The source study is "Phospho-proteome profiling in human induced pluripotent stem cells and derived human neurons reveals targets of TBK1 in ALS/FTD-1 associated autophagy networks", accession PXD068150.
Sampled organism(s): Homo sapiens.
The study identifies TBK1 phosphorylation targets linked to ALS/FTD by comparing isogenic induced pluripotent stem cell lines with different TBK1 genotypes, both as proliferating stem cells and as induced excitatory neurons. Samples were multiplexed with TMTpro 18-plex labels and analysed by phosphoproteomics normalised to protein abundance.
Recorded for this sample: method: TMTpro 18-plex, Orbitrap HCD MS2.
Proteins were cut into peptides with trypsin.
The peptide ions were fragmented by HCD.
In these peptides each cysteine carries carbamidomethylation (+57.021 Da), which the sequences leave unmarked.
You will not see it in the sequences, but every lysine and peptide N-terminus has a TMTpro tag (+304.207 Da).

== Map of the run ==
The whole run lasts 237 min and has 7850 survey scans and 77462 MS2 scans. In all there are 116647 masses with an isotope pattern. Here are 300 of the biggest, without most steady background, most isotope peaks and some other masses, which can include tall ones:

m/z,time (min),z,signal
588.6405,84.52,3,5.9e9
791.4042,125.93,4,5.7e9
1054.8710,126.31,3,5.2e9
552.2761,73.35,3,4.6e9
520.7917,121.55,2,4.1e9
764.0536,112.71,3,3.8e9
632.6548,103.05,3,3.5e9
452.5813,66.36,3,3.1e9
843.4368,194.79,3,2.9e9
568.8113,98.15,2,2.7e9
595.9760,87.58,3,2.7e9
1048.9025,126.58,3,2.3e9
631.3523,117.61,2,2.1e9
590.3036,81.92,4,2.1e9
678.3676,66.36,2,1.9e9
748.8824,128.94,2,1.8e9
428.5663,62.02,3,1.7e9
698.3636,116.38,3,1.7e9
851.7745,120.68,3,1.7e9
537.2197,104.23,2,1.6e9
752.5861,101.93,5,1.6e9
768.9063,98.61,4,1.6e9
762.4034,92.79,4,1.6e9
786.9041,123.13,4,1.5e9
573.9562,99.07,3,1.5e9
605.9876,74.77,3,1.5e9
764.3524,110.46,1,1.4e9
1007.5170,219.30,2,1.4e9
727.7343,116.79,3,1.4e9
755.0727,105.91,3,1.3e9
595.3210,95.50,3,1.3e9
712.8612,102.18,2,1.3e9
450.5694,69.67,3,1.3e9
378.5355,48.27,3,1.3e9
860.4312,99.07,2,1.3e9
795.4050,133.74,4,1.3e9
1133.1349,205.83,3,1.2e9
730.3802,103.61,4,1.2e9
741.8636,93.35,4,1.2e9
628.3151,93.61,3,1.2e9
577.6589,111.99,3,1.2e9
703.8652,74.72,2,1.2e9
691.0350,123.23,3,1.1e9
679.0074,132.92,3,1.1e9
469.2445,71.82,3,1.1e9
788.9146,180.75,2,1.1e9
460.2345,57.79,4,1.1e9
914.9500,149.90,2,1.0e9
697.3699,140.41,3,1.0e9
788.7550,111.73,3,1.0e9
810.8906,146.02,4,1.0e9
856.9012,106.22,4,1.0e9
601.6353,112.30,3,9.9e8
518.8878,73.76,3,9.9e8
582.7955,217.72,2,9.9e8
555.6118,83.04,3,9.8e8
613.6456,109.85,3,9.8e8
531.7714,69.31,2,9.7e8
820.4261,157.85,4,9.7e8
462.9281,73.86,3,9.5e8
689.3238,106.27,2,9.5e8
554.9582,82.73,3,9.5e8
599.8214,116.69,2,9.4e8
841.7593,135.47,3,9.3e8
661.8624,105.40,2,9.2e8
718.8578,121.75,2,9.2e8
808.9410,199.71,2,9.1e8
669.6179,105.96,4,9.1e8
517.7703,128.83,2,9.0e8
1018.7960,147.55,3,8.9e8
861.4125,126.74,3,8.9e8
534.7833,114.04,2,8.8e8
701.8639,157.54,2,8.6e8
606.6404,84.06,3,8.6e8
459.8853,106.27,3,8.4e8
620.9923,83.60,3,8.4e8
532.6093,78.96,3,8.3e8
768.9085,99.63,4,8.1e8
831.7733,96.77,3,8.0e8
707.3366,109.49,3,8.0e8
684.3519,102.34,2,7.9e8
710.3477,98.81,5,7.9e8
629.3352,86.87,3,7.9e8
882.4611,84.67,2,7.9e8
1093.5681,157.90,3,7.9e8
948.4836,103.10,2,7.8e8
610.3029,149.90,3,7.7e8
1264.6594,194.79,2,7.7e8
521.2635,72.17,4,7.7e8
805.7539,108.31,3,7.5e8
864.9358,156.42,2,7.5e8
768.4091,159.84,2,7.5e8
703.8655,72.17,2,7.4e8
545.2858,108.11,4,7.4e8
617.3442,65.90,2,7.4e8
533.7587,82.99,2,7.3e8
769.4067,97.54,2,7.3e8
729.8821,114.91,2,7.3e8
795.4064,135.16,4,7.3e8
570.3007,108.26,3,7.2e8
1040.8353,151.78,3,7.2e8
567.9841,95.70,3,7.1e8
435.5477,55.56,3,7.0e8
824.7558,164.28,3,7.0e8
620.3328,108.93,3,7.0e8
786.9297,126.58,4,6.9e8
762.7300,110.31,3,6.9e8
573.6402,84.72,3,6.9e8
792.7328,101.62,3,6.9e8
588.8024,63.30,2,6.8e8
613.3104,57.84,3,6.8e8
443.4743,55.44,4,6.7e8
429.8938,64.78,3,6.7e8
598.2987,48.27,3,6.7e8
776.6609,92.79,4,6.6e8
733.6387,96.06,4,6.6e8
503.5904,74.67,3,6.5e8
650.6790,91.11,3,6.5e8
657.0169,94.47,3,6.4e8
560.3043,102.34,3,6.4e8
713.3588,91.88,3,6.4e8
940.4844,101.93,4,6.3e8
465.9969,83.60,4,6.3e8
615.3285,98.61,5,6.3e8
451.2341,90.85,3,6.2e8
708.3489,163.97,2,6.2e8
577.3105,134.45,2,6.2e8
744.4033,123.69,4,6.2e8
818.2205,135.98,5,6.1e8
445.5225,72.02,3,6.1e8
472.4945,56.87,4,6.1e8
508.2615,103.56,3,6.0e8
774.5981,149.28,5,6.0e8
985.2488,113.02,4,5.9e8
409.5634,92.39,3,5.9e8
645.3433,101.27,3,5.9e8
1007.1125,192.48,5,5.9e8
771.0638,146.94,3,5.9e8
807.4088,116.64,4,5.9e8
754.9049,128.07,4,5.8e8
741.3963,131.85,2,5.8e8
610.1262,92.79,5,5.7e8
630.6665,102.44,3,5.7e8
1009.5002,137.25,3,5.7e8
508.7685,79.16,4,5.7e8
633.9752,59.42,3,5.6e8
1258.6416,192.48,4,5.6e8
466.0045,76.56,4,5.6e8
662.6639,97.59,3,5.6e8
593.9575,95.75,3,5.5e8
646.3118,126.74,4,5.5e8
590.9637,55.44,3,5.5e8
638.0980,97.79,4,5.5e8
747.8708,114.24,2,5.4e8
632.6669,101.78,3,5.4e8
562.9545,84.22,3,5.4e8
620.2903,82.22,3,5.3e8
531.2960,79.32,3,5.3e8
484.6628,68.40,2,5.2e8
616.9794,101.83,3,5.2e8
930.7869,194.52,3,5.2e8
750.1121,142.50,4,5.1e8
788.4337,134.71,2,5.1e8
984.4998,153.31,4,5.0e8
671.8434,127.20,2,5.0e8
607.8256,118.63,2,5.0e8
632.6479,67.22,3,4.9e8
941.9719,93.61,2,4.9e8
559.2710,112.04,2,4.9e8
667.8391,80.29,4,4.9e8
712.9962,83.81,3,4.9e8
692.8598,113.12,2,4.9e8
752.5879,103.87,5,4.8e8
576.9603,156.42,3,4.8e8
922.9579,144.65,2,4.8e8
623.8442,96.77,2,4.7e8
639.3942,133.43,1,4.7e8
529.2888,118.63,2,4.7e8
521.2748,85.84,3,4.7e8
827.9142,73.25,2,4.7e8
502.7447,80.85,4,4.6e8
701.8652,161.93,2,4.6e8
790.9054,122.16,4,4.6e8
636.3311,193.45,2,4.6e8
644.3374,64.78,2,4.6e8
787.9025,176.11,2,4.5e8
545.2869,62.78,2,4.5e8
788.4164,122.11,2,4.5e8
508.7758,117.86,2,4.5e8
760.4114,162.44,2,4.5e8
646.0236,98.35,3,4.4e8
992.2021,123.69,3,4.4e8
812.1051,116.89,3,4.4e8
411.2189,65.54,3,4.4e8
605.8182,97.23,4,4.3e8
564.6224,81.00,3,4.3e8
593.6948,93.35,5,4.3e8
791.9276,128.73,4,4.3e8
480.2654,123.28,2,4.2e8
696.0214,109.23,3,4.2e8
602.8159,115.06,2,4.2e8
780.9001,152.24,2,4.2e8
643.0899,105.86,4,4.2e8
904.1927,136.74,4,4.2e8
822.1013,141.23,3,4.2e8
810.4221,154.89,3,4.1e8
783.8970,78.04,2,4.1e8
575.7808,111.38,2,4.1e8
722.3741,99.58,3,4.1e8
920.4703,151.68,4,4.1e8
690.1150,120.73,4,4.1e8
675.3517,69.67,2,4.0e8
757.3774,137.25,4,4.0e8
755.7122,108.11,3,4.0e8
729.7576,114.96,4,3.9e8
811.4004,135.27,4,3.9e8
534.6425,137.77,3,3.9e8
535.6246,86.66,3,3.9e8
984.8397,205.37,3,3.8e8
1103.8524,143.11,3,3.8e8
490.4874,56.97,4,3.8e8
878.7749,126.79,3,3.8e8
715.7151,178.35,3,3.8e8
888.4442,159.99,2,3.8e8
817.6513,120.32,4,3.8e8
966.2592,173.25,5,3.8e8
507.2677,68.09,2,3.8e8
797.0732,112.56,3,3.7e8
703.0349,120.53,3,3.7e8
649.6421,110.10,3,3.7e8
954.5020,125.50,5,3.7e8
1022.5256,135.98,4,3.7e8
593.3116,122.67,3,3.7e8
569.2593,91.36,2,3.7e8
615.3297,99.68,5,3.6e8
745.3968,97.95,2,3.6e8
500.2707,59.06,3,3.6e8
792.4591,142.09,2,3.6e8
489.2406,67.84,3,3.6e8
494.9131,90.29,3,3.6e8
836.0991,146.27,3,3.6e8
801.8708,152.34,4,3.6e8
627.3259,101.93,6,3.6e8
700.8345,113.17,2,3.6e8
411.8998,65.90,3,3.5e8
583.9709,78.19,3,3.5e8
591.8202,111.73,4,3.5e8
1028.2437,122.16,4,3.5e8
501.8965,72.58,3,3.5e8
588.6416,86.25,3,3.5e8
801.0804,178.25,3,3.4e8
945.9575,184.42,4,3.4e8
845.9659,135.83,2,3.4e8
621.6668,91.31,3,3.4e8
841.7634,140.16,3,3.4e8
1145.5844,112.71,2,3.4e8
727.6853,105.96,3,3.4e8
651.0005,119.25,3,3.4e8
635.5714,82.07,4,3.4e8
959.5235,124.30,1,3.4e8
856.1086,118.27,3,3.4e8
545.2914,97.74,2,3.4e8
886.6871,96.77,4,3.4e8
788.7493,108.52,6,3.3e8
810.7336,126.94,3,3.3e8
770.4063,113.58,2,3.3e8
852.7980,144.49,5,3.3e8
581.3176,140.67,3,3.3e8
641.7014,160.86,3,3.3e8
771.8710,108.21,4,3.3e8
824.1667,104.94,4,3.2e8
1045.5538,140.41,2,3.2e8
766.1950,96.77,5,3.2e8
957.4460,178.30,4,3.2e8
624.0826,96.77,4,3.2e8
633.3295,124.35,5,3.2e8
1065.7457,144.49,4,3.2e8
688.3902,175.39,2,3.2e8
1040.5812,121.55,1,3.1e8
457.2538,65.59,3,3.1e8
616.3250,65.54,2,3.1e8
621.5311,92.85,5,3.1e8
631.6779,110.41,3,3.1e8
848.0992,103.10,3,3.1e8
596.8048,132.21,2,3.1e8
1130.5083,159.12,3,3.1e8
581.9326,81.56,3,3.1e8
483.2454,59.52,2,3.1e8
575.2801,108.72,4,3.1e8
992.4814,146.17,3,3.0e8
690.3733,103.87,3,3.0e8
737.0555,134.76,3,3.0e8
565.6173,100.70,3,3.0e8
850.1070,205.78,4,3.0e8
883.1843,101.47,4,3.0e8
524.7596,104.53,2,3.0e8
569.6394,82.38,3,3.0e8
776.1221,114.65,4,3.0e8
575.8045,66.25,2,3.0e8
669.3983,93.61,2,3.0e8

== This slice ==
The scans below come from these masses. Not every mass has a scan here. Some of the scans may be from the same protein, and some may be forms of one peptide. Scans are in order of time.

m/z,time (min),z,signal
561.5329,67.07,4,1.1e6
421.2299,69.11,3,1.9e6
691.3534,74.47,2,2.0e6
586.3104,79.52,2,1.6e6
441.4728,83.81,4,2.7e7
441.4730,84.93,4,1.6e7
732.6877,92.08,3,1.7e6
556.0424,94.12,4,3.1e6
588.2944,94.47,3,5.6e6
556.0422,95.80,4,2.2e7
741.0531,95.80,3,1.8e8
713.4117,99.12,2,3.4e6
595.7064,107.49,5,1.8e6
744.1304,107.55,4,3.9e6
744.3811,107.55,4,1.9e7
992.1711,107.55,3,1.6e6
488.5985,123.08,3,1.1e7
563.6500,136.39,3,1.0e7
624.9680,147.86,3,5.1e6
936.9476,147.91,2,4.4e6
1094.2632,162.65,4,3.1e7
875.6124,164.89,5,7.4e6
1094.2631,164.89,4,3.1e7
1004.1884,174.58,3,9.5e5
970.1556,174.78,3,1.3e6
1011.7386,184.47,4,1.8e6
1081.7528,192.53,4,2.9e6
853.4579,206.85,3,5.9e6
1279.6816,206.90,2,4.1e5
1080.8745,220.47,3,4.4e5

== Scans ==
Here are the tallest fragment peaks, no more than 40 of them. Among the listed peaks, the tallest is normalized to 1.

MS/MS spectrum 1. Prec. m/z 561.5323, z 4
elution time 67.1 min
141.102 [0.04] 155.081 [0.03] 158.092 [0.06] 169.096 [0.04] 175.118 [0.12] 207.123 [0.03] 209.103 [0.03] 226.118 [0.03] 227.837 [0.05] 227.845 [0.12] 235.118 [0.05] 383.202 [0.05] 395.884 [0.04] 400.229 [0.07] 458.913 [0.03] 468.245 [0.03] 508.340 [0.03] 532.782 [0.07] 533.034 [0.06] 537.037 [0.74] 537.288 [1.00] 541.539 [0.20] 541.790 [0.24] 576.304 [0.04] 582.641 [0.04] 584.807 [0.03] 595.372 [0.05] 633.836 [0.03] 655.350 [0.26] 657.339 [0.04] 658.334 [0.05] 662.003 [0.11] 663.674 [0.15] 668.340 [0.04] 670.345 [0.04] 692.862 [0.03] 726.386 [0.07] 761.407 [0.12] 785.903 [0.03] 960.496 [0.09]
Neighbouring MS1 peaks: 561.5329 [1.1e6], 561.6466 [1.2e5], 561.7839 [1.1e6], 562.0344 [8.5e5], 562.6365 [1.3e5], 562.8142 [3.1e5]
Explained peaks: 175.118 [y1], 400.229 [y4], 655.350 [y7], 726.386 [y8], 960.496 [y10], 158.092 [y1-NH3], 383.202 [y4-NH3], 657.339 [y14-H3PO4++], 692.862 [y15-H3PO4++], 537.037 [precursor-H3PO4++++], 226.118 [internal APG], 537.288 [precursor-H3PO4++++ isotope]
Best match: DRGQAGAS[Phospho]RPHAPGTPAGR
Reliability: 0.90
Other candidates: none

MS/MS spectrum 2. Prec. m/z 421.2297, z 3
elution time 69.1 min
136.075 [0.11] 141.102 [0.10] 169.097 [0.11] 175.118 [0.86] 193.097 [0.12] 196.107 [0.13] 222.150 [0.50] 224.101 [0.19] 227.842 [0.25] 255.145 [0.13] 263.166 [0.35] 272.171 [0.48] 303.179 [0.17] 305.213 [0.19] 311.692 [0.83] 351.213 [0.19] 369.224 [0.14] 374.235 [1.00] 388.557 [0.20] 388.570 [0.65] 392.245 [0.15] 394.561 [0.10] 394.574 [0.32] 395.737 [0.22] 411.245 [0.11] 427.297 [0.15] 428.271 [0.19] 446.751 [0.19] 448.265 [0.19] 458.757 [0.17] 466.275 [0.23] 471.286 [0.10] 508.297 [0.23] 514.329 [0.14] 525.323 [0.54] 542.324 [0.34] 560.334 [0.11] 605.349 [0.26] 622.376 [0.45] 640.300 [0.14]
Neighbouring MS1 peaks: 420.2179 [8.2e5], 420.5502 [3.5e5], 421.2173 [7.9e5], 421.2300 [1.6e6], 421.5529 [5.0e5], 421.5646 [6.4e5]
Explained peaks: 175.118 [y1], 272.171 [y2], 369.224 [y3], 525.323 [y4], 263.166 [y4++], 622.376 [y5], 311.692 [y5++], 395.737 [y7++], 640.300 [b3], 255.145 [y2-NH3], 351.213 [y3-H2O], 508.297 [y4-NH3], 605.349 [y5-NH3], 303.179 [y5-NH3++], 471.286 [b2-H3PO4], 542.324 [b3-H3PO4], 388.570 [precursor-H3PO4+++], 141.102 [internal PA-CO], 169.097 [internal PA], 448.265 [internal PRPP], 305.213 [tag ion]
Best match: S[Phospho]PAPRPPR
Reliability: 0.99
Other candidates: none

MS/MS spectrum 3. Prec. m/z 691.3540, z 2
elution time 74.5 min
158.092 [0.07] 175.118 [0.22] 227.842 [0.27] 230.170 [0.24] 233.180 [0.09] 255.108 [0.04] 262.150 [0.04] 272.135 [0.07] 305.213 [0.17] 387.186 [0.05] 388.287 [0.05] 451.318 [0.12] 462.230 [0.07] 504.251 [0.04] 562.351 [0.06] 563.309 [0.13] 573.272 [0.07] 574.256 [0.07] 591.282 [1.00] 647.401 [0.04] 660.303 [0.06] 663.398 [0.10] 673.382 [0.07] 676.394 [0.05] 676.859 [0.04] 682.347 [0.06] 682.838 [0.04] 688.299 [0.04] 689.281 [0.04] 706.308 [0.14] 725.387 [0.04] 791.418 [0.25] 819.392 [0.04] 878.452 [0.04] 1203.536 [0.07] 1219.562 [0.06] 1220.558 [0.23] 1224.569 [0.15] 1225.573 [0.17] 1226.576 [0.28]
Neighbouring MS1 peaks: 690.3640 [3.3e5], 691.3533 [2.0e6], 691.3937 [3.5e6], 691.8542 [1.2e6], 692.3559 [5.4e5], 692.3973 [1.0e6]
Explained peaks: 175.118 [y1], 504.251 [y5], 591.282 [y6], 706.308 [y7], 819.392 [y8], 563.309 [b3], 676.394 [b4], 791.418 [b5], 878.452 [b6], 158.092 [y1-NH3], 272.135 [y2-NH3], 573.272 [y6-H2O], 574.256 [y6-NH3], 688.299 [y7-H2O], 689.281 [y7-NH3], 682.347 [precursor-H2O++], 682.838 [precursor-NH3++], 305.213 [tag ion]
Best match: GSNLN[Deamidated]SSGANR
Reliability: 0.99
Other candidates: none

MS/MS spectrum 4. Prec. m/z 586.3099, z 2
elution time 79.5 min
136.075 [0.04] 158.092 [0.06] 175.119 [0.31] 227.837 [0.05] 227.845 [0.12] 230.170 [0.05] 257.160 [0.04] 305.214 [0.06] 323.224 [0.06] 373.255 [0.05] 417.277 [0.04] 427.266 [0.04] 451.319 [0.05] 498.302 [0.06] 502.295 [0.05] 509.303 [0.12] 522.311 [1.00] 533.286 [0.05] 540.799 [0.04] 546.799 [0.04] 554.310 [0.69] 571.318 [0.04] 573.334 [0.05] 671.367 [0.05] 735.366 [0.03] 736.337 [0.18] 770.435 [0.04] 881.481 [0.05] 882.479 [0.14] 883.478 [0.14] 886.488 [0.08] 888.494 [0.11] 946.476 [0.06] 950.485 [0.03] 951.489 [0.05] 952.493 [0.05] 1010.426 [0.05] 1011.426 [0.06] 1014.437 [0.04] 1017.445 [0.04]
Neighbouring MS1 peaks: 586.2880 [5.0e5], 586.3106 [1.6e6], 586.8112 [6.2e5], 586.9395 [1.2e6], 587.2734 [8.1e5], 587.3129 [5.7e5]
Explained peaks: 175.119 [y1], 373.255 [y3], 502.295 [y4], 573.334 [y5], 158.092 [y1-NH3], 257.160 [y2-NH3], 735.366 [b4-CH4SO], 554.310 [precursor-CH4SO++], 305.214 [tag ion]
Best match: M[Oxidation]M[Oxidation]AEVVR
Reliability: 0.90
Other candidates: none

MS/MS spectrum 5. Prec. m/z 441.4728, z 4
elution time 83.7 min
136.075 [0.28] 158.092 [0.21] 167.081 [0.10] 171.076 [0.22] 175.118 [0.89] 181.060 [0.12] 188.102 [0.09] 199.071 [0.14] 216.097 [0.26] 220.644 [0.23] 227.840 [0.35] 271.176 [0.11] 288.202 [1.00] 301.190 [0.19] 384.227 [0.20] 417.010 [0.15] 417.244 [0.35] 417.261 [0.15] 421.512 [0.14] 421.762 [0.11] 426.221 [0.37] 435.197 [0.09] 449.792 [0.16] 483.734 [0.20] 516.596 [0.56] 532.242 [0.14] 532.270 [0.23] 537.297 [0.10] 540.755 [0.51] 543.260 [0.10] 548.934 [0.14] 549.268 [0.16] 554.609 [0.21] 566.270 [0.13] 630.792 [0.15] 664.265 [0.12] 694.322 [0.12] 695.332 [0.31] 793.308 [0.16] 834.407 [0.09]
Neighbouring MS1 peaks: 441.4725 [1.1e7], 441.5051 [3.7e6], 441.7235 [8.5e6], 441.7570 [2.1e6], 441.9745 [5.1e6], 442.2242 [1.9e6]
Explained peaks: 175.118 [y1], 288.202 [y2], 417.244 [y3], 532.270 [y4], 695.332 [y5], 426.221 [y6++], 483.734 [y7++], 540.755 [y8++], 158.092 [y1-NH3], 271.176 [y2-NH3], 834.407 [y6-NH3], 532.242 [y8-NH3++], 435.197 [internal DRY], 136.075 [imm Y]
Best match: TNYNDRYDEIR
Reliability: 0.99
Other candidates: none

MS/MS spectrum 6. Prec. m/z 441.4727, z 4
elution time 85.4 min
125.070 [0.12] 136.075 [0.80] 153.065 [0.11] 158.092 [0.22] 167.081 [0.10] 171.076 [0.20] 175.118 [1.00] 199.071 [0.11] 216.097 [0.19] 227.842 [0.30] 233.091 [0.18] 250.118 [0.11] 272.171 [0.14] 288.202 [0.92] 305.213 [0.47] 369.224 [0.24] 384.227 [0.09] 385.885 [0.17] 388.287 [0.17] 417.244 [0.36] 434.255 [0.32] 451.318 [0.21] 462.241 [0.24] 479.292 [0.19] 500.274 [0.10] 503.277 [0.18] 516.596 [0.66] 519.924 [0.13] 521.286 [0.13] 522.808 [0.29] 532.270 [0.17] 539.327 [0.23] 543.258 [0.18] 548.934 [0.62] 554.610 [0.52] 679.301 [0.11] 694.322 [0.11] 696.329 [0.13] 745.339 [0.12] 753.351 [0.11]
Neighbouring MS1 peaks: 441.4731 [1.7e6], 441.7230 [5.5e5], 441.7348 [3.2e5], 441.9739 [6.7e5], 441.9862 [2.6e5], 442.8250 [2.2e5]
Same precursor as scan 5, but 2 min later. The peaks in common include that scan's y1, y2, y3 and y4.
Explained peaks: 175.118 [y1], 288.202 [y2], 417.244 [y3], 532.270 [y4], 679.301 [y10++], 158.092 [y1-NH3], 503.277 [b2-NH3], 136.075 [imm Y], 305.213 [tag ion]
Best match: TNYNDRYDEIR
Reliability: 0.99
Other candidates: none

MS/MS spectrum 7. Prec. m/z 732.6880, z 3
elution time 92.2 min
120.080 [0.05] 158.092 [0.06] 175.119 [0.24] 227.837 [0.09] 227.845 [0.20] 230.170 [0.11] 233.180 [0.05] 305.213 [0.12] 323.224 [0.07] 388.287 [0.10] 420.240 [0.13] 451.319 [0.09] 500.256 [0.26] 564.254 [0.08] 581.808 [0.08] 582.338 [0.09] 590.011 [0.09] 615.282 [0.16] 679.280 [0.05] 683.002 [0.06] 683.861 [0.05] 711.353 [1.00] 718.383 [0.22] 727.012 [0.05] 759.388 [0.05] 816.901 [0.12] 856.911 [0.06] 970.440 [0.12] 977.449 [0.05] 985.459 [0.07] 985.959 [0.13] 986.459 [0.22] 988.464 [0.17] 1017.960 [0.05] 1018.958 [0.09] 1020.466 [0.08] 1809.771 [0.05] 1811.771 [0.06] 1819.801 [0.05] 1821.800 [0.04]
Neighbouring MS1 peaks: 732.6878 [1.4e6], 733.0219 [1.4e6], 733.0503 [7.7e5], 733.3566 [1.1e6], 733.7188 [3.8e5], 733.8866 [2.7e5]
Explained peaks: 175.119 [y1], 564.254 [y4], 679.280 [y5], 420.240 [b1], 970.440 [b6], 759.388 [b8++], 816.901 [b9++], 158.092 [y1-NH3], 500.256 [y4-CH4SO], 615.282 [y5-CH4SO], 711.353 [precursor-CH4SO+++], 727.012 [precursor-NH3+++], 120.080 [imm F], 305.213 [tag ion]
Best match: DNSSFDKDDNQM[Oxidation]R
Reliability: 0.90
Other candidates: none

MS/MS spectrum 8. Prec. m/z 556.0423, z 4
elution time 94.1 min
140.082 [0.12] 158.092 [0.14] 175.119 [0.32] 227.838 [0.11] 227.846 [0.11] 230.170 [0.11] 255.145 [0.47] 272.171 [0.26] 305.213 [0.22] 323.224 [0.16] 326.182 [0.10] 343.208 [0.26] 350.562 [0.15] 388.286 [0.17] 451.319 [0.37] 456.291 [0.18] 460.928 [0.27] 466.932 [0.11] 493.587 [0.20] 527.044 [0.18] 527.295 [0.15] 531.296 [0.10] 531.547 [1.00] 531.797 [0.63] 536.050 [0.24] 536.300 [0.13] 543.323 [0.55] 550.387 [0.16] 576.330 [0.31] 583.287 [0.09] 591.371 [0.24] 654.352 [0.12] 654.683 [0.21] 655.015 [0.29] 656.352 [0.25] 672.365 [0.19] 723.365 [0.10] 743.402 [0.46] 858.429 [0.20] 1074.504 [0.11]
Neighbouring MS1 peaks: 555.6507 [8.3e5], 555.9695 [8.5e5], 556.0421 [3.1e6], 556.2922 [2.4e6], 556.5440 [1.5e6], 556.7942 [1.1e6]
Explained peaks: 175.119 [y1], 272.171 [y2], 343.208 [y3], 456.291 [y4], 543.323 [y5], 672.365 [y6], 743.402 [y7], 858.429 [y8], 1074.504 [y10], 493.587 [b7+++], 158.092 [y1-NH3], 255.145 [y2-NH3], 326.182 [y3-NH3], 654.352 [y6-H2O], 531.547 [precursor-H3PO4++++], 305.213 [tag ion], 531.797 [precursor-H3PO4++++ isotope]
Best match: KRSS[Phospho]SEDAESLAPR
Reliability: 0.55
Other candidates: KRS[Phospho]SSEDAESLAPR - 0.40
Localization is not certain.

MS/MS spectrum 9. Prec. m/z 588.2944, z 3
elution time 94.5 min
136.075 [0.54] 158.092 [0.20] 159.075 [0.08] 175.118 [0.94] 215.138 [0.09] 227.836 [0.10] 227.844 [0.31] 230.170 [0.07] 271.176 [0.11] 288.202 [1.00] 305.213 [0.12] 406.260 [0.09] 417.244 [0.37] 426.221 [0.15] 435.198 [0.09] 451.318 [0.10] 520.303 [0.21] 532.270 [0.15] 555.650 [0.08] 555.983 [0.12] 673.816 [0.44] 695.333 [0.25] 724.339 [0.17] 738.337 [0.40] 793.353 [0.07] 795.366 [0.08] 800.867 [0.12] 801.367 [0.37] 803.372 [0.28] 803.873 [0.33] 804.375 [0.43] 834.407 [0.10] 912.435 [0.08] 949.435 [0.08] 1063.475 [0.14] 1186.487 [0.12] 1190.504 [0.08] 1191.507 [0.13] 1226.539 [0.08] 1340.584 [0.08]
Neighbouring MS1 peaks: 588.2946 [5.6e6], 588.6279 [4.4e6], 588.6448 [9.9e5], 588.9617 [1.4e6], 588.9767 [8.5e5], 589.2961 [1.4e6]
The same neutral mass as scan 6, in a different charge state, but 9 min later. Shared peaks include that scan's y1, y2, y3 and y4.
Explained peaks: 175.118 [y1], 288.202 [y2], 417.244 [y3], 532.270 [y4], 695.333 [y5], 426.221 [y6++], 406.260 [b1], 520.303 [b2], 912.435 [b5], 673.816 [b8++], 738.337 [b9++], 158.092 [y1-NH3], 271.176 [y2-NH3], 834.407 [y6-NH3], 949.435 [y7-NH3], 1063.475 [y8-NH3], 1226.539 [y9-NH3], 1340.584 [y10-NH3], 435.198 [internal DRY], 136.075 [imm Y], 305.213 [tag ion]
Best match: TNYNDRYDEIR
Reliability: 0.99
Other candidates: none

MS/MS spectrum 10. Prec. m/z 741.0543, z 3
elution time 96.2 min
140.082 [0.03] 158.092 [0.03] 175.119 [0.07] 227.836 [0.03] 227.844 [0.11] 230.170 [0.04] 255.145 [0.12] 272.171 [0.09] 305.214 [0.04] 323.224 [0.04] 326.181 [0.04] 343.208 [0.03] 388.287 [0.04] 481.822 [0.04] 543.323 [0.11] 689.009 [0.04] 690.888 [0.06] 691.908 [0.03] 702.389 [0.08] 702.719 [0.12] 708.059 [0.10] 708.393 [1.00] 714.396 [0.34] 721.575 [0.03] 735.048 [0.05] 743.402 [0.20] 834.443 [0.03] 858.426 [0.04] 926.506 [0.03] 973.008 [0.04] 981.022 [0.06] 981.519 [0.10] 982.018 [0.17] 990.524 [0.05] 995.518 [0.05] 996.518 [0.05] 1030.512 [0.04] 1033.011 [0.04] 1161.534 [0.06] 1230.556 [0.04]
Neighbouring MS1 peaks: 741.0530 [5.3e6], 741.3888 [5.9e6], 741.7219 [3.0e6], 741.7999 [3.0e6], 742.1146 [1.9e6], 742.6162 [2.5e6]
Explained peaks: 175.119 [y1], 272.171 [y2], 343.208 [y3], 543.323 [y5], 743.402 [y7], 858.426 [y8], 1161.534 [y11], 158.092 [y1-NH3], 255.145 [y2-NH3], 326.181 [y3-NH3], 1230.556 [y12-H3PO4], 481.822 [b3-H3PO4++], 690.888 [b7-H3PO4++], 834.443 [b10-H3PO4++], 926.506 [b12-H3PO4++], 708.393 [precursor-H3PO4+++], 735.048 [precursor-H2O+++], 305.214 [tag ion]
Best match: KRS[Phospho]SSEDAESLAPR
Reliability: 0.95
Other candidates: none

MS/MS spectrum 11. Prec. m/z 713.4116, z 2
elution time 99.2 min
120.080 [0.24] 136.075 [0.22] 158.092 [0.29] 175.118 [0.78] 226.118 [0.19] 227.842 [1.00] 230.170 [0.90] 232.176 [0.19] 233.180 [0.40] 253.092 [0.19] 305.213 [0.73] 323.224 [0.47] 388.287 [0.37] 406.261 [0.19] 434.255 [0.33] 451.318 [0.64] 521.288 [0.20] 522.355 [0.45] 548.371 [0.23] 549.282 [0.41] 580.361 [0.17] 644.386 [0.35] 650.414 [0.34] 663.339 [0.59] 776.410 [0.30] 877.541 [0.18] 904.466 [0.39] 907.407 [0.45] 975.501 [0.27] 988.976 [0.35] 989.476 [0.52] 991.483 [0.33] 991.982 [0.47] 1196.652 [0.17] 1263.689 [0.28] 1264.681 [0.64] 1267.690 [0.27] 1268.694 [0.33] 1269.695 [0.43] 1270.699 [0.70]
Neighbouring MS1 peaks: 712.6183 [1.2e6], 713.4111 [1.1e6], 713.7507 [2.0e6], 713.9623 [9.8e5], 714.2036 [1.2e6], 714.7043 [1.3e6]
Explained peaks: 451.318 [y1], 522.355 [y2], 650.414 [y3], 877.541 [y5], 434.255 [b1], 549.282 [b2], 776.410 [b4], 904.466 [b5], 975.501 [b6], 406.261 [a1], 521.288 [a2], 305.213 [tag ion]
Best match: EDNIQAK
Reliability: 0.99
Other candidates: none

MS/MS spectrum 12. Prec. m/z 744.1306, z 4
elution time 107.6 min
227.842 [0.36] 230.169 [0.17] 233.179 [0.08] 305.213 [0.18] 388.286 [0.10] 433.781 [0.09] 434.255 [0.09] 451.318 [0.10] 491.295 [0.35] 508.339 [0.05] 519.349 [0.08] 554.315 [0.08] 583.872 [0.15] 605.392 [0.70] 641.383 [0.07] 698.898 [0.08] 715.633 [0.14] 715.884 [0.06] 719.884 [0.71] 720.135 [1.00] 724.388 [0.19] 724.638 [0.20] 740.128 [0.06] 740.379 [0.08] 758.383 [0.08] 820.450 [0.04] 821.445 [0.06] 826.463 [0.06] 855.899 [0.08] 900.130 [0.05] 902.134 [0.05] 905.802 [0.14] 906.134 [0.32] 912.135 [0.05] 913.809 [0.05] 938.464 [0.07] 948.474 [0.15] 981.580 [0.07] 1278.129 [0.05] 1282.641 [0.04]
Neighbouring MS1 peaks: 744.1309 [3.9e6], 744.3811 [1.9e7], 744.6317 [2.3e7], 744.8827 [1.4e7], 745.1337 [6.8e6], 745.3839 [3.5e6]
Explained peaks: 451.318 [y1], 508.339 [y2], 605.392 [y3], 519.349 [y4++], 583.872 [y5++], 641.383 [y6++], 698.898 [y7++], 434.255 [b1], 433.781 [b2++], 948.474 [y12-H3PO4++], 740.379 [b8-H3PO4++], 305.213 [tag ion]
Best match: EKNGS[Phospho]EEDDDEKPGK
Reliability: 0.90
Other candidates: none

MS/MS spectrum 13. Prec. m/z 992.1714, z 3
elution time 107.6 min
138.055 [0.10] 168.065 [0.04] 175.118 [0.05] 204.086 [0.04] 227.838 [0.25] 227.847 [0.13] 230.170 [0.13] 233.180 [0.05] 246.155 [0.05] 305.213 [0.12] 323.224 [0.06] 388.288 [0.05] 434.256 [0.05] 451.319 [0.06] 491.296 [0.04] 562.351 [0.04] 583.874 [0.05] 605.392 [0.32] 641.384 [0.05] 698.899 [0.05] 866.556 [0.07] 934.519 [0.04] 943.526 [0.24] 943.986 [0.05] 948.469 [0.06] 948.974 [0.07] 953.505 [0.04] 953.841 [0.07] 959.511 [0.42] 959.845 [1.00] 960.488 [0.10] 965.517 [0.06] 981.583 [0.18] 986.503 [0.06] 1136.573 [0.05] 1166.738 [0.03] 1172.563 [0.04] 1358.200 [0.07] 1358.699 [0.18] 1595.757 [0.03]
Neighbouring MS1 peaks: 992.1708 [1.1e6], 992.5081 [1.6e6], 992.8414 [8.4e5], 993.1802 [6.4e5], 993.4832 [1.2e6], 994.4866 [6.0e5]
Compared with scan 12, the neutral mass is about 1.00 Da heavier. The peaks in common include scan 12's b1, y1, y3, y5++, y6++ and y7++.
Explained peaks: 451.319 [y1], 605.392 [y3], 1166.738 [y5], 583.874 [y5++], 641.384 [y6++], 698.899 [y7++], 434.256 [b1], 866.556 [b2], 981.583 [b3], 491.296 [b3++], 948.469 [y12-H3PO4++], 1595.757 [b9-H3PO4], 1136.573 [b12-H3PO4++], 959.511 [precursor-H3PO4+++], 986.503 [precursor-NH3+++], 305.213 [tag ion], 948.974 [y12-H3PO4++ isotope], 959.845 [precursor-H3PO4+++ isotope]
Best match: EKN[Deamidated]GS[Phospho]EEDDDEKPGK
Reliability: 0.90
Other candidates: none

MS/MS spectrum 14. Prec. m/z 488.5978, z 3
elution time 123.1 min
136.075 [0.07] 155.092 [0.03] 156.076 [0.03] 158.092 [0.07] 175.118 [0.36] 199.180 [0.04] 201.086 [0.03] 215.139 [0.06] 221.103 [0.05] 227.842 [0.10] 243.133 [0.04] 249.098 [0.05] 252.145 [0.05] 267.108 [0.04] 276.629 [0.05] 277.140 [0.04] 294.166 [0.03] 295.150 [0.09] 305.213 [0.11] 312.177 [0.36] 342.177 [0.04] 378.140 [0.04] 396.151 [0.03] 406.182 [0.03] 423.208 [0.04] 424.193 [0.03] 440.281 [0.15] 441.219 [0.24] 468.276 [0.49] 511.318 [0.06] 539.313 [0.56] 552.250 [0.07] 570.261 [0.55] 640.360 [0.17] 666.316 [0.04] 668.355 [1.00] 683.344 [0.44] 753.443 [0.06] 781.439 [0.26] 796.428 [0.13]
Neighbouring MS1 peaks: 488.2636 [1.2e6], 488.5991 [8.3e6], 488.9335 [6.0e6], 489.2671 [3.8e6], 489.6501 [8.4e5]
Explained peaks: 175.118 [y1], 312.177 [y2], 441.219 [y3], 570.261 [y4], 683.344 [y5], 342.177 [y5++], 796.428 [y6], 468.276 [b1], 539.313 [b2], 668.355 [b3], 781.439 [b4], 158.092 [y1-NH3], 294.166 [y2-H2O], 295.150 [y2-NH3], 423.208 [y3-H2O], 424.193 [y3-NH3], 552.250 [y4-H2O], 276.629 [y4-H2O++], 666.316 [y5-NH3], 440.281 [a1], 511.318 [a2], 640.360 [a3], 753.443 [a4], 201.086 [internal AE], 215.139 [internal EL-CO], 243.133 [internal EL], 249.098 [internal EH-H2O], 267.108 [internal EH], 378.140 [internal EEH-H2O], 396.151 [internal EEH], 136.075 [imm Y], 305.213 [tag ion]
Best match: YAELLEEHR
Reliability: 0.99
Other candidates: none

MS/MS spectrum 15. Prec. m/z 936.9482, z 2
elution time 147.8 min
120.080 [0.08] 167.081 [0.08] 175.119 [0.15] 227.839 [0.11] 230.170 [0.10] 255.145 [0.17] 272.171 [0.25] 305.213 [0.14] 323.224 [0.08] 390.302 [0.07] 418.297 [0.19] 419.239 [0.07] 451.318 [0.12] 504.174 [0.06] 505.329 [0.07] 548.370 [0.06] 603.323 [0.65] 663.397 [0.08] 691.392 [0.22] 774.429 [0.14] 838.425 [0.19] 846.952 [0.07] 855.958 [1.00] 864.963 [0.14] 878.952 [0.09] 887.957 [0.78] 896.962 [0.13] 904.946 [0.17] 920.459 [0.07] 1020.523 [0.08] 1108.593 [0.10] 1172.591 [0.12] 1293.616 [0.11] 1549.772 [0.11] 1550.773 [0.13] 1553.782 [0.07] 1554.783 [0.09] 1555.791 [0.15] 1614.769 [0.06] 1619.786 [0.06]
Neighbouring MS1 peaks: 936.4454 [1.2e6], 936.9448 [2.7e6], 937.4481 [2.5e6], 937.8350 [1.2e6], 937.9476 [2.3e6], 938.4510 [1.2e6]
Explained peaks: 175.119 [y1], 272.171 [y2], 419.239 [y3], 603.323 [y5], 418.297 [b1], 505.329 [b2], 691.392 [b4], 838.425 [b5], 255.145 [y2-NH3], 774.429 [b5-CH4SO], 1172.591 [b9-H3PO4], 390.302 [a1], 663.397 [a4], 887.957 [precursor-H3PO4++], 904.946 [precursor-CH4SO++], 120.080 [imm F], 305.213 [tag ion]
Best match: LSGEM[Oxidation]PPAS[Phospho]PSFPR
Reliability: 0.99
Other candidates: none

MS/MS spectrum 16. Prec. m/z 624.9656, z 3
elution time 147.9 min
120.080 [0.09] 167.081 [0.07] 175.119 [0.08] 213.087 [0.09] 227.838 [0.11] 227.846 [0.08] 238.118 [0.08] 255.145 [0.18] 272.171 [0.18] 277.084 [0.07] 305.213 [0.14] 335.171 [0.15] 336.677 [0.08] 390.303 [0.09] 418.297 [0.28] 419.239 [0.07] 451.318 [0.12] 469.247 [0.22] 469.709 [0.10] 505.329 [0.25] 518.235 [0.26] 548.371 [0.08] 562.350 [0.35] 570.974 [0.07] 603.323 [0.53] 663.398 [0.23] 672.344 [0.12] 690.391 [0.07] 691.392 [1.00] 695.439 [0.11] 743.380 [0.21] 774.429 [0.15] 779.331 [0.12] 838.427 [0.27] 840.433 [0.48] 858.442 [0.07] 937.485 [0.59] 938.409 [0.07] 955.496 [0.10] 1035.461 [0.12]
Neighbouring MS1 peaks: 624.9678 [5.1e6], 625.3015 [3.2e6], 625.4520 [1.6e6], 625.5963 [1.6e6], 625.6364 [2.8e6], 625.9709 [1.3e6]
Same neutral mass as scan 15, at another charge and at about the same time. The peaks in common include scan 15's b1, b2, b4, b5, y1, y2, y3 and y5.
Explained peaks: 175.119 [y1], 272.171 [y2], 419.239 [y3], 603.323 [y5], 938.409 [y8], 469.709 [y8++], 1035.461 [y9], 518.235 [y9++], 418.297 [b1], 505.329 [b2], 562.350 [b3], 691.392 [b4], 838.427 [b5], 255.145 [y2-NH3], 672.344 [y6-H3PO4], 336.677 [y6-H3PO4++], 743.380 [y7-H3PO4], 840.433 [y8-H3PO4], 937.485 [y9-H3PO4], 469.247 [y9-H3PO4++], 774.429 [b5-CH4SO], 390.303 [a1], 663.398 [a4], 277.084 [internal EM[Oxidation]], 120.080 [imm F], 305.213 [tag ion]
Best match: LSGEM[Oxidation]PPAS[Phospho]PSFPR
Reliability: 0.99
Other candidates: none

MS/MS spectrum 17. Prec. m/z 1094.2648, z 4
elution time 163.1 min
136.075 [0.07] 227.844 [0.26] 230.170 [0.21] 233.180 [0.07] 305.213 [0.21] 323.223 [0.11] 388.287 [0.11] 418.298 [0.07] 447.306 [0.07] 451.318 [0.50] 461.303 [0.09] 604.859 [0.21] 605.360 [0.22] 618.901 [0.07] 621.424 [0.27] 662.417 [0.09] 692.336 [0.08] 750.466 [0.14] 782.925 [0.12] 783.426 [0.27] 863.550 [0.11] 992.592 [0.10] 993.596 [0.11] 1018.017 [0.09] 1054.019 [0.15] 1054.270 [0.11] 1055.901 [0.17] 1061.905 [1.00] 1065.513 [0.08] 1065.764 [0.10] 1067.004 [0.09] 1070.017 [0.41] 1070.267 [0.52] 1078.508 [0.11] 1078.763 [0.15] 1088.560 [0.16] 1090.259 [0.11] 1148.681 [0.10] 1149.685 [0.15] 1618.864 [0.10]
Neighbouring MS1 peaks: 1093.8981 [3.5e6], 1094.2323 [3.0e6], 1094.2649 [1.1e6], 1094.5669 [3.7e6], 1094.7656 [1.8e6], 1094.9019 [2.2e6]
Explained peaks: 451.318 [y1], 461.303 [b2], 447.306 [b3++], 618.901 [b6++], 662.417 [b7++], 136.075 [imm Y], 305.213 [tag ion]
Best match: GVKPVFSIGDEEEYDTDEIDS[Phospho]SSM[Oxidation]SDDDRK
Reliability: 0.10
Other candidates: GVKPVFSIGDEEEYDTDEIDSSSM[Oxidation]S[Phospho]DDDRK - 0.10; GVKPVFSIGDEEEYDTDEIDSS[Phospho]SM[Oxidation]SDDDRK - 0.10; GVKPVFSIGDEEEYDTDEIDSSS[Phospho]M[Oxidation]SDDDRK - 0.10
Localization is not certain.

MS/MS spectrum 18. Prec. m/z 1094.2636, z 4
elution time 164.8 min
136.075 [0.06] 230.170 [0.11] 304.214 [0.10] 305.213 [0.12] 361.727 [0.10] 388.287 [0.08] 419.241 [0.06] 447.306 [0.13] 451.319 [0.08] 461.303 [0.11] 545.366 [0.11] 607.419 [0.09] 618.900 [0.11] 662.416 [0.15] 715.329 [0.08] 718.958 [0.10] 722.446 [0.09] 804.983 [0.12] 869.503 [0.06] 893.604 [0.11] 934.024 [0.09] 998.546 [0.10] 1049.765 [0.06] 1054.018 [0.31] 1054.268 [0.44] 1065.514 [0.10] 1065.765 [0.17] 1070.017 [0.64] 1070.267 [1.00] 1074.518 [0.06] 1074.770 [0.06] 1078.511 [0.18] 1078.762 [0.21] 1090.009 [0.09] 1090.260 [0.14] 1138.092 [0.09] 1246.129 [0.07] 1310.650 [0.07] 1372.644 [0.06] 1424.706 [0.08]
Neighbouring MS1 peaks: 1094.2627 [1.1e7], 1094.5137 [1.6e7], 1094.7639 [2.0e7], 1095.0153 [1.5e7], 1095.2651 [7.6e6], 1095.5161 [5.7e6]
Explained peaks: 451.319 [y1], 607.419 [y2], 304.214 [y2++], 722.446 [y3], 361.727 [y3++], 419.241 [y4++], 461.303 [b2], 893.604 [b3], 447.306 [b3++], 545.366 [b5++], 618.900 [b6++], 662.416 [b7++], 718.958 [b8++], 804.983 [b10++], 869.503 [b11++], 934.024 [b12++], 998.546 [b13++], 715.329 [y10-H3PO4++], 1090.009 [precursor-NH3++++], 136.075 [imm Y], 305.213 [tag ion], 1090.260 [precursor-NH3++++ isotope]
Best match: GVKPVFSIGDEEEYDTDEIDS[Phospho]SSM[Oxidation]SDDDRK
Reliability: 0.25
Other candidates: GVKPVFSIGDEEEYDTDEIDSS[Phospho]SM[Oxidation]SDDDRK - 0.25; GVKPVFSIGDEEEYDTDEIDSSSM[Oxidation]S[Phospho]DDDRK - 0.25; GVKPVFSIGDEEEYDTDEIDSSS[Phospho]M[Oxidation]SDDDRK - 0.20
Localization is not certain.

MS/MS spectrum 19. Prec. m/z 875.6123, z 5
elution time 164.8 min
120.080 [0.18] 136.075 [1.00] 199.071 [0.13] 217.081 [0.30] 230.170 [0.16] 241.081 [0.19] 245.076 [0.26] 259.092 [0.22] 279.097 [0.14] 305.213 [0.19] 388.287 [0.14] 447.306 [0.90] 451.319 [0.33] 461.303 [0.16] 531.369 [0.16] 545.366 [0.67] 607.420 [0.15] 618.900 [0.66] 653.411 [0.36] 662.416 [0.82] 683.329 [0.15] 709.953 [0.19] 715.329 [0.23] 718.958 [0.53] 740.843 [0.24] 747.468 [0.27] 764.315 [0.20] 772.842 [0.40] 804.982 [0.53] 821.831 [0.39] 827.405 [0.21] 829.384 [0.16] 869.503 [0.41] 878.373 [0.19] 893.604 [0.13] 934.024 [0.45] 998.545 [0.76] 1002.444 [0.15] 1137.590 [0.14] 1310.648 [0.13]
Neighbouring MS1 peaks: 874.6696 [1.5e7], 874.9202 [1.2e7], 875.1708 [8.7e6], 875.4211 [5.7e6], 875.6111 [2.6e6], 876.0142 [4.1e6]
Explained peaks: 451.319 [y1], 607.420 [y2], 764.315 [y10++], 821.831 [y11++], 878.373 [y12++], 461.303 [b2], 893.604 [b3], 447.306 [b3++], 545.366 [b5++], 618.900 [b6++], 662.416 [b7++], 718.958 [b8++], 747.468 [b9++], 804.982 [b10++], 869.503 [b11++], 934.024 [b12++], 998.545 [b13++], 1137.590 [b15++], 715.329 [y10-H3PO4++], 772.842 [y11-H3PO4++], 829.384 [y12-H3PO4++], 653.411 [b7-H2O++], 709.953 [b8-H2O++], 199.071 [internal DT-H2O], 217.081 [internal DT], 241.081 [internal EE-H2O], 245.076 [internal DE], 259.092 [internal EE], 279.097 [internal YD], 120.080 [imm F], 136.075 [imm Y], 305.213 [tag ion]
Best match: GVKPVFSIGDEEEYDTDEIDSSSM[Oxidation]S[Phospho]DDDRK
Reliability: 0.30
Other candidates: GVKPVFSIGDEEEYDTDEIDSSS[Phospho]M[Oxidation]SDDDRK - 0.25; GVKPVFSIGDEEEYDTDEIDS[Phospho]SSM[Oxidation]SDDDRK - 0.20; GVKPVFSIGDEEEYDTDEIDSS[Phospho]SM[Oxidation]SDDDRK - 0.20
Localization is not certain.

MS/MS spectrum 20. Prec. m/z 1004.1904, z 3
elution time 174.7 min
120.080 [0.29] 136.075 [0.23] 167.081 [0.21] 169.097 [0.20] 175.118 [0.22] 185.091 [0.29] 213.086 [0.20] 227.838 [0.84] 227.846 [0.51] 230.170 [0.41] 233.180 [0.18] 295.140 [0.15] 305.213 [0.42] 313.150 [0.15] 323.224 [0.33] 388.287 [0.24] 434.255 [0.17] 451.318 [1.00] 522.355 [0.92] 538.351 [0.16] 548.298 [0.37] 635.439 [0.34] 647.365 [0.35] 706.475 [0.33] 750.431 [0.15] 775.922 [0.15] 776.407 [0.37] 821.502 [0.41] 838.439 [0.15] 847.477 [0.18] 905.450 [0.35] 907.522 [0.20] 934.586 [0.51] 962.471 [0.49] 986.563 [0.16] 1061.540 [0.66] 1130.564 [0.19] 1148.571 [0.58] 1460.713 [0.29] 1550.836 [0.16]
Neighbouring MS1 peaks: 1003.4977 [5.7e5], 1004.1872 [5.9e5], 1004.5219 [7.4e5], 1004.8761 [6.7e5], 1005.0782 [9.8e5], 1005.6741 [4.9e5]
Explained peaks: 451.318 [y1], 522.355 [y2], 635.439 [y3], 706.475 [y4], 821.502 [y5], 934.586 [y6], 1550.836 [y12], 775.922 [y12++], 548.298 [b2], 647.365 [b3], 776.407 [b4], 905.450 [b5], 962.471 [b6], 1061.540 [b7], 1148.571 [b8], 1460.713 [b11], 1130.564 [b8-H2O], 167.081 [internal SP-H2O], 185.091 [internal SP], 295.140 [internal PSQ-H2O], 313.150 [internal PSQ], 305.213 [tag ion]
Best match: NEVEEGVSPSQPSM[Oxidation]DGILDAIAK
Reliability: 0.99
Other candidates: none

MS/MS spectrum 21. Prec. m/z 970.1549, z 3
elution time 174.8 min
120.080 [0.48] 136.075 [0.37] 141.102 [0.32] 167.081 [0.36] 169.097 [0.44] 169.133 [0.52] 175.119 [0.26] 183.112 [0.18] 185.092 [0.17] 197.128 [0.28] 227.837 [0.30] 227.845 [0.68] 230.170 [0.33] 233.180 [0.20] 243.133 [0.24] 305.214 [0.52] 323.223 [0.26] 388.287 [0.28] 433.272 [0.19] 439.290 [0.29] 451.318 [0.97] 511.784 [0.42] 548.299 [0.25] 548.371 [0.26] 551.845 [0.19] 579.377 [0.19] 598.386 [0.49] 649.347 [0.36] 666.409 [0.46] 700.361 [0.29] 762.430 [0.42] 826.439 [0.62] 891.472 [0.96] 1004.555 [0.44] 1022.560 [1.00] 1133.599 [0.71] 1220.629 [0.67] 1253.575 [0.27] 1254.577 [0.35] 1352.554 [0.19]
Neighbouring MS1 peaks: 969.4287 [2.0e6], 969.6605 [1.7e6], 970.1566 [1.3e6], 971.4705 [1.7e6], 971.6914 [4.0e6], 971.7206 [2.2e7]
Explained peaks: 451.318 [y1], 579.377 [y2], 666.409 [y3], 826.439 [y4], 1022.560 [y6], 511.784 [y6++], 433.272 [b1], 548.299 [b2], 649.347 [b3], 762.430 [b4], 891.472 [b5], 1004.555 [b6], 1133.599 [b7], 1220.629 [b8], 167.081 [internal SP-H2O], 169.133 [internal PV-CO], 185.092 [internal SP], 197.128 [internal PV], 243.133 [internal LE], 305.214 [tag ion]
Best match: QDTLELESPSLTST[Phospho]PVCSQK
Reliability: 0.35
Other candidates: QDTLELESPSLTS[Phospho]TPVCSQK - 0.30; QDTLELESPSLT[Phospho]STPVCSQK - 0.15; QDTLELESPS[Phospho]LTSTPVCSQK - 0.10
Localization is not certain.

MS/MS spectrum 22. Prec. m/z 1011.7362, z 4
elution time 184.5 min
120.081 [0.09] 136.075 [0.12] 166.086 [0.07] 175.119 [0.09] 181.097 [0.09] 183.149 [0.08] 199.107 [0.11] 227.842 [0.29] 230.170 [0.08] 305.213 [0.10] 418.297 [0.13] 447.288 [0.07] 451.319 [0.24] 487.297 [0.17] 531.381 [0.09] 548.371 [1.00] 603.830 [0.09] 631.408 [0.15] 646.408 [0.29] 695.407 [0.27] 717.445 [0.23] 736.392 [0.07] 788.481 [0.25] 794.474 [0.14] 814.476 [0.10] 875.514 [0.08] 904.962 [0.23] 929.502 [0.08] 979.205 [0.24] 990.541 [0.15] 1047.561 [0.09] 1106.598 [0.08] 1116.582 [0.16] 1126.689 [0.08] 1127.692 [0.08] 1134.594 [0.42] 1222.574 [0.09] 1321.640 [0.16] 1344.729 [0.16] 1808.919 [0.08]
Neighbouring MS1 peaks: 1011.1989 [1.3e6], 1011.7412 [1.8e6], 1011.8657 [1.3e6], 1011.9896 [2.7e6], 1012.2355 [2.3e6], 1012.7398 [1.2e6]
Explained peaks: 451.319 [y1], 548.371 [y2], 695.407 [y3], 794.474 [y4], 736.392 [y10++], 418.297 [b1], 531.381 [b2], 646.408 [b3], 717.445 [b4], 788.481 [b5], 875.514 [b6], 990.541 [b7], 1047.561 [b8], 1134.594 [b9], 1344.729 [b11], 631.408 [y3-CH4SO], 1116.582 [b9-H2O], 1106.598 [a9], 181.097 [internal PT-H2O], 199.107 [internal PT], 136.075 [imm Y], 305.213 [tag ion]
Best match: LLDAASDGSPLSES[Phospho]GGENGTTTQPTYTSQVM[Oxidation]PK
Reliability: 0.25
Other candidates: LLDAASDGSPLS[Phospho]ESGGENGTTTQPTYTSQVM[Oxidation]PK - 0.15; LLDAASDGSPLSESGGENGT[Phospho]TTQPTYTSQVM[Oxidation]PK - 0.15; LLDAASDGSPLSESGGENGTTT[Phospho]QPTYTSQVM[Oxidation]PK - 0.15
Localization is not certain.

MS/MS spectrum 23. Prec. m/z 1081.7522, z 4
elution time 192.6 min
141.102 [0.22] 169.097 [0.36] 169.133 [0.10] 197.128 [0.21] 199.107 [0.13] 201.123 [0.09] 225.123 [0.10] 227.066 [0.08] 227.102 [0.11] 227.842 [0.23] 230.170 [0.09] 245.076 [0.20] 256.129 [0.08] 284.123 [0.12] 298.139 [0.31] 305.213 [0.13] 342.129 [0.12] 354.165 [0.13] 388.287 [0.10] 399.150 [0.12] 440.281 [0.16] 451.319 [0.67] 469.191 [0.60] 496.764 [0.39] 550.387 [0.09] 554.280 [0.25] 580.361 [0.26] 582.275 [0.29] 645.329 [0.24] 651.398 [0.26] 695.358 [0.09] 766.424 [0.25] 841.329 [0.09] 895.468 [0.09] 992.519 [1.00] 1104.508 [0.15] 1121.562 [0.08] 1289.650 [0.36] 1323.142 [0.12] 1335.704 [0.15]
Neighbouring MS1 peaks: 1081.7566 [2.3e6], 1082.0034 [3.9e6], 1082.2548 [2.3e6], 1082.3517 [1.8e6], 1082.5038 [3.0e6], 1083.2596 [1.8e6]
Explained peaks: 451.319 [y1], 580.361 [y2], 651.398 [y3], 766.424 [y4], 895.468 [y5], 992.519 [y6], 496.764 [y6++], 1121.562 [y7], 1289.650 [y9], 645.329 [y9++], 141.102 [internal PA-CO], 169.097 [internal PA], 199.107 [internal EP-CO], 201.123 [internal LS], 227.066 [internal ED-H2O], 227.102 [internal EP], 245.076 [internal ED], 284.123 [internal PGE], 298.139 [internal EPA], 342.129 [internal PED], 399.150 [internal PGED], 305.213 [tag ion]
Best match: QLEDILSTYCVDNNQGGPGEDGAQ[Ammonia-loss]GEPAEPEDAEK
Reliability: 0.10
Other candidates: QLEDILSTYCVDNNQ[Ammonia-loss]GGPGEDGAQGEPAEPEDAEK - 0.10; QLEDILSTYCVDNN[Ammonia-loss]QGGPGEDGAQGEPAEPEDAEK - 0.05; QLEDILSTYCVDN[Ammonia-loss]NQGGPGEDGAQGEPAEPEDAEK - 0.05
Localization is not certain.

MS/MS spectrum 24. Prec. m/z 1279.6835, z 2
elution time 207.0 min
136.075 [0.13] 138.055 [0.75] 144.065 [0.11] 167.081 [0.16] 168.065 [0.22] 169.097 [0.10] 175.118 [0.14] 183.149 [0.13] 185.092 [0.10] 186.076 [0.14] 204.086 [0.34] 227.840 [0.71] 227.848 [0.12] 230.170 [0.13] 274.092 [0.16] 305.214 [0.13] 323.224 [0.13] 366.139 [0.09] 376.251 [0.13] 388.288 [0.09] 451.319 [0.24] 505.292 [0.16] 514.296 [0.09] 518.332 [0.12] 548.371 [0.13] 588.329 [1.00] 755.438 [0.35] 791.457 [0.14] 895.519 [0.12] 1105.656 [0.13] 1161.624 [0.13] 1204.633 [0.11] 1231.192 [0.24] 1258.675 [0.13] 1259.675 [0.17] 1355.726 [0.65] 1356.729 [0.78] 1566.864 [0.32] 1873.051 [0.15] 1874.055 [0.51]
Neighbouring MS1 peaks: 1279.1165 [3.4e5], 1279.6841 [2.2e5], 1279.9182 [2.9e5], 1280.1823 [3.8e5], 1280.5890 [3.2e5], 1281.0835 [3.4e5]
Explained peaks: 175.118 [y1], 514.296 [y4], 755.438 [y6], 1161.624 [y10], 1258.675 [y11], 1355.726 [y12], 1873.051 [y17], 376.251 [b1], 505.292 [b2], 588.329 [b3-H3PO4], 895.519 [b6-H3PO4], 1105.656 [b8-H3PO4], 518.332 [internal PPLPI], 305.214 [tag ion], 1259.675 [y11 isotope], 1356.729 [y12 isotope]
Best match: AET[Phospho]PPLPIPPPPPDIQPLER
Reliability: 0.99
Other candidates: none

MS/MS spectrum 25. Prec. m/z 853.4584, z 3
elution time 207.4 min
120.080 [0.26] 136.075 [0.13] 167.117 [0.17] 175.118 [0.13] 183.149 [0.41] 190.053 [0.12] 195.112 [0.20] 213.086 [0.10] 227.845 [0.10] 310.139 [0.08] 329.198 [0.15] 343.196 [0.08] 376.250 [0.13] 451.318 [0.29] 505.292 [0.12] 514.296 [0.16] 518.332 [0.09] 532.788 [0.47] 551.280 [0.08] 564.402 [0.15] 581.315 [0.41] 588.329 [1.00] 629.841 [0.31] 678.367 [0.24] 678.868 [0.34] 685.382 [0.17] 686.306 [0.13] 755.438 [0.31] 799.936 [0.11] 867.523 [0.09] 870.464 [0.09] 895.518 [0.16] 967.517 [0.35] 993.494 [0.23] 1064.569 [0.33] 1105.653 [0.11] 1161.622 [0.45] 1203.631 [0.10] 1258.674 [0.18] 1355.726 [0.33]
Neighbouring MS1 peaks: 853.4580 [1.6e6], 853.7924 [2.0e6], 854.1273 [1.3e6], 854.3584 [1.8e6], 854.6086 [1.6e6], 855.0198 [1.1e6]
The same neutral mass as scan 24, in a different charge state and at about the same time. The peaks in common include scan 24's b1, b2, y1, y4, y6, y10, y11 and y12.
Explained peaks: 175.118 [y1], 514.296 [y4], 755.438 [y6], 870.464 [y7], 967.517 [y8], 1064.569 [y9], 532.788 [y9++], 1161.622 [y10], 581.315 [y10++], 1258.674 [y11], 629.841 [y11++], 1355.726 [y12], 678.367 [y12++], 376.250 [b1], 505.292 [b2], 686.306 [b3], 993.494 [b6], 1203.631 [b8], 588.329 [b3-H3PO4], 685.382 [b4-H3PO4], 895.518 [b6-H3PO4], 1105.653 [b8-H3PO4], 167.117 [internal PP-CO], 195.112 [internal PP], 213.086 [internal PD], 310.139 [internal PPD], 518.332 [internal PPLPI], 551.280 [internal PPDIQ], 678.868 [y12++ isotope]
Best match: AET[Phospho]PPLPIPPPPPDIQPLER
Reliability: 0.99
Other candidates: none

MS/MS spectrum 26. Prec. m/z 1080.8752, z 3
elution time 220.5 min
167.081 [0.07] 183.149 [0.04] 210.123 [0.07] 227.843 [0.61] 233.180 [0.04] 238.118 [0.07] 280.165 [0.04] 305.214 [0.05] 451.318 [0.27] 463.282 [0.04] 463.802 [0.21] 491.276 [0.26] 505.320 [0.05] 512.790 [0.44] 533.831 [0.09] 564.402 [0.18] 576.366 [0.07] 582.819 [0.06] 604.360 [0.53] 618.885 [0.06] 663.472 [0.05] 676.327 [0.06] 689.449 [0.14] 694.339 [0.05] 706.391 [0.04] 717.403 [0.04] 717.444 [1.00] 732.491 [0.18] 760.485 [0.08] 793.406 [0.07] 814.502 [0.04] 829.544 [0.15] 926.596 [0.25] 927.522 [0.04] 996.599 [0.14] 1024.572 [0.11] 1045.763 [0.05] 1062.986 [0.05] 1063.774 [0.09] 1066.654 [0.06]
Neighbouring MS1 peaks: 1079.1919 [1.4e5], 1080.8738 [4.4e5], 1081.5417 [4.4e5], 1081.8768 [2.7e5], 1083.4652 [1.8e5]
Explained peaks: 451.318 [y1], 564.402 [y2], 663.472 [y3], 927.522 [y5], 1024.572 [y6], 512.790 [y6++], 491.276 [b2], 604.360 [b3], 717.444 [b4], 814.502 [b5], 732.491 [y4-H3PO4], 829.544 [y5-H3PO4], 926.596 [y6-H3PO4], 463.802 [y6-H3PO4++], 582.819 [y8-H3PO4++], 996.599 [b7-H3PO4], 463.282 [a2], 576.366 [a3], 689.449 [a4], 305.214 [tag ion]
Best match: GELIPIS[Phospho]PSTEVGGSGIGT[Phospho]PPS[Phospho]VLK
Reliability: 0.60
Other candidates: GELIPIS[Phospho]PSTEVGGS[Phospho]GIGTPPS[Phospho]VLK - 0.15; GELIPIS[Phospho]PS[Phospho]TEVGGSGIGTPPS[Phospho]VLK - 0.15; GELIPIS[Phospho]PST[Phospho]EVGGSGIGTPPS[Phospho]VLK - 0.05
Localization is not certain.

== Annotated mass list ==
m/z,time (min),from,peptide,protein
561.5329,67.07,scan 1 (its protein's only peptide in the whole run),DRGQAGAS[Phospho]RPHAPGTPAGR,DDX54 (rests on one peptide)
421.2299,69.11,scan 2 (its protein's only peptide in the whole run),S[Phospho]PAPRPPR,MMP14 (rests on one peptide)
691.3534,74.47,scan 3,GSNLN[Deamidated]SSGANR,UBN2
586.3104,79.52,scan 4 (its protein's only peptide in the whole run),M[Oxidation]M[Oxidation]AEVVR,POGLUT1 (rests on one peptide)
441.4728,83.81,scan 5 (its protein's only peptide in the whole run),TNYNDRYDEIR,RPL7A (rests on one peptide)
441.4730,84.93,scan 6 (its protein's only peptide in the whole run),TNYNDRYDEIR,RPL7A (rests on one peptide)
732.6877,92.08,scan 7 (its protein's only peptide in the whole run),DNSSFDKDDNQM[Oxidation]R,R3HDM1 (rests on one peptide)
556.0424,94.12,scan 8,KRSS[Phospho]SEDAESLAPR (site uncertain),LARP7
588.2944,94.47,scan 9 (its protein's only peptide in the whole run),TNYNDRYDEIR,RPL7A (rests on one peptide)
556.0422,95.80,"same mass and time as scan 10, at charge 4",KRS[Phospho]SSEDAESLAPR,LARP7
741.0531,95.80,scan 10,KRS[Phospho]SSEDAESLAPR,LARP7
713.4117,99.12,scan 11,EDNIQAK,LARP7
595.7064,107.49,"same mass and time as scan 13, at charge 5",EKN[Deamidated]GS[Phospho]EEDDDEKPGK,UBN2
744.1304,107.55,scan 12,EKNGS[Phospho]EEDDDEKPGK,UBN2
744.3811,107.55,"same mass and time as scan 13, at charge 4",EKN[Deamidated]GS[Phospho]EEDDDEKPGK,UBN2
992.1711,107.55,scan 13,EKN[Deamidated]GS[Phospho]EEDDDEKPGK,UBN2
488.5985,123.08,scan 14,YAELLEEHR,TXLNA
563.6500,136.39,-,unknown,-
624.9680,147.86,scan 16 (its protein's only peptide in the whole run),LSGEM[Oxidation]PPAS[Phospho]PSFPR,L3MBTL3 (rests on one peptide)
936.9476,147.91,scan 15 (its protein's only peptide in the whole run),LSGEM[Oxidation]PPAS[Phospho]PSFPR,L3MBTL3 (rests on one peptide)
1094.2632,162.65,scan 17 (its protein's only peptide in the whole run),GVKPVFSIGDEEEYDTDEIDS[Phospho]SSM[Oxidation]SDDDRK (only a guess),"TBC1D23, if the peptide is right (rests on one peptide)"
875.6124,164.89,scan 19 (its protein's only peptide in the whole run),GVKPVFSIGDEEEYDTDEIDSSSM[Oxidation]S[Phospho]DDDRK (site uncertain),TBC1D23 (rests on one peptide)
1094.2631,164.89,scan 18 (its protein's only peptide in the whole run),GVKPVFSIGDEEEYDTDEIDS[Phospho]SSM[Oxidation]SDDDRK (site uncertain),TBC1D23 (rests on one peptide)
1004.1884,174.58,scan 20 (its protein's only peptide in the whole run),NEVEEGVSPSQPSM[Oxidation]DGILDAIAK,EXOC3 (rests on one peptide)
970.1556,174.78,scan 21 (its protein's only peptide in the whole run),QDTLELESPSLTST[Phospho]PVCSQK (site uncertain),MYBL2 (rests on one peptide)
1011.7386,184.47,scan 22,LLDAASDGSPLSES[Phospho]GGENGTTTQPTYTSQVM[Oxidation]PK (only a guess),"UBN2, if the peptide is right"
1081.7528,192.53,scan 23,QLEDILSTYCVDNNQGGPGEDGAQ[Ammonia-loss]GEPAEPEDAEK (only a guess),"TXLNA, if the peptide is right"
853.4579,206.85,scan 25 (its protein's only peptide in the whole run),AET[Phospho]PPLPIPPPPPDIQPLER,HOMEZ (rests on one peptide)
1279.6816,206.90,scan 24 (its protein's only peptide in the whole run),AET[Phospho]PPLPIPPPPPDIQPLER,HOMEZ (rests on one peptide)
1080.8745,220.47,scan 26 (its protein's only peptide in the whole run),GELIPIS[Phospho]PSTEVGGSGIGT[Phospho]PPS[Phospho]VLK (site uncertain),MYBL2 (rests on one peptide)

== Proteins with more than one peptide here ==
- Scans 3, 12 and 13: 2 peptides of Ubinuclein-2 (UBN2, Q6ZU65). These scans cover residues 580-594 and 1175-1185 of its 1347 residues. Scan 22 may belong here too.
- Scans 8, 10 and 11: 2 peptides of La-related protein 7 (LARP7, Q4G0J3). These scans cover residues 231-237 and 296-309 of its 582 residues.
- Scans 21 and 26: 2 peptides of Myb-related protein B (MYBL2, P10244). These scans cover residues 387-411 and 463-482 of its 700 residues.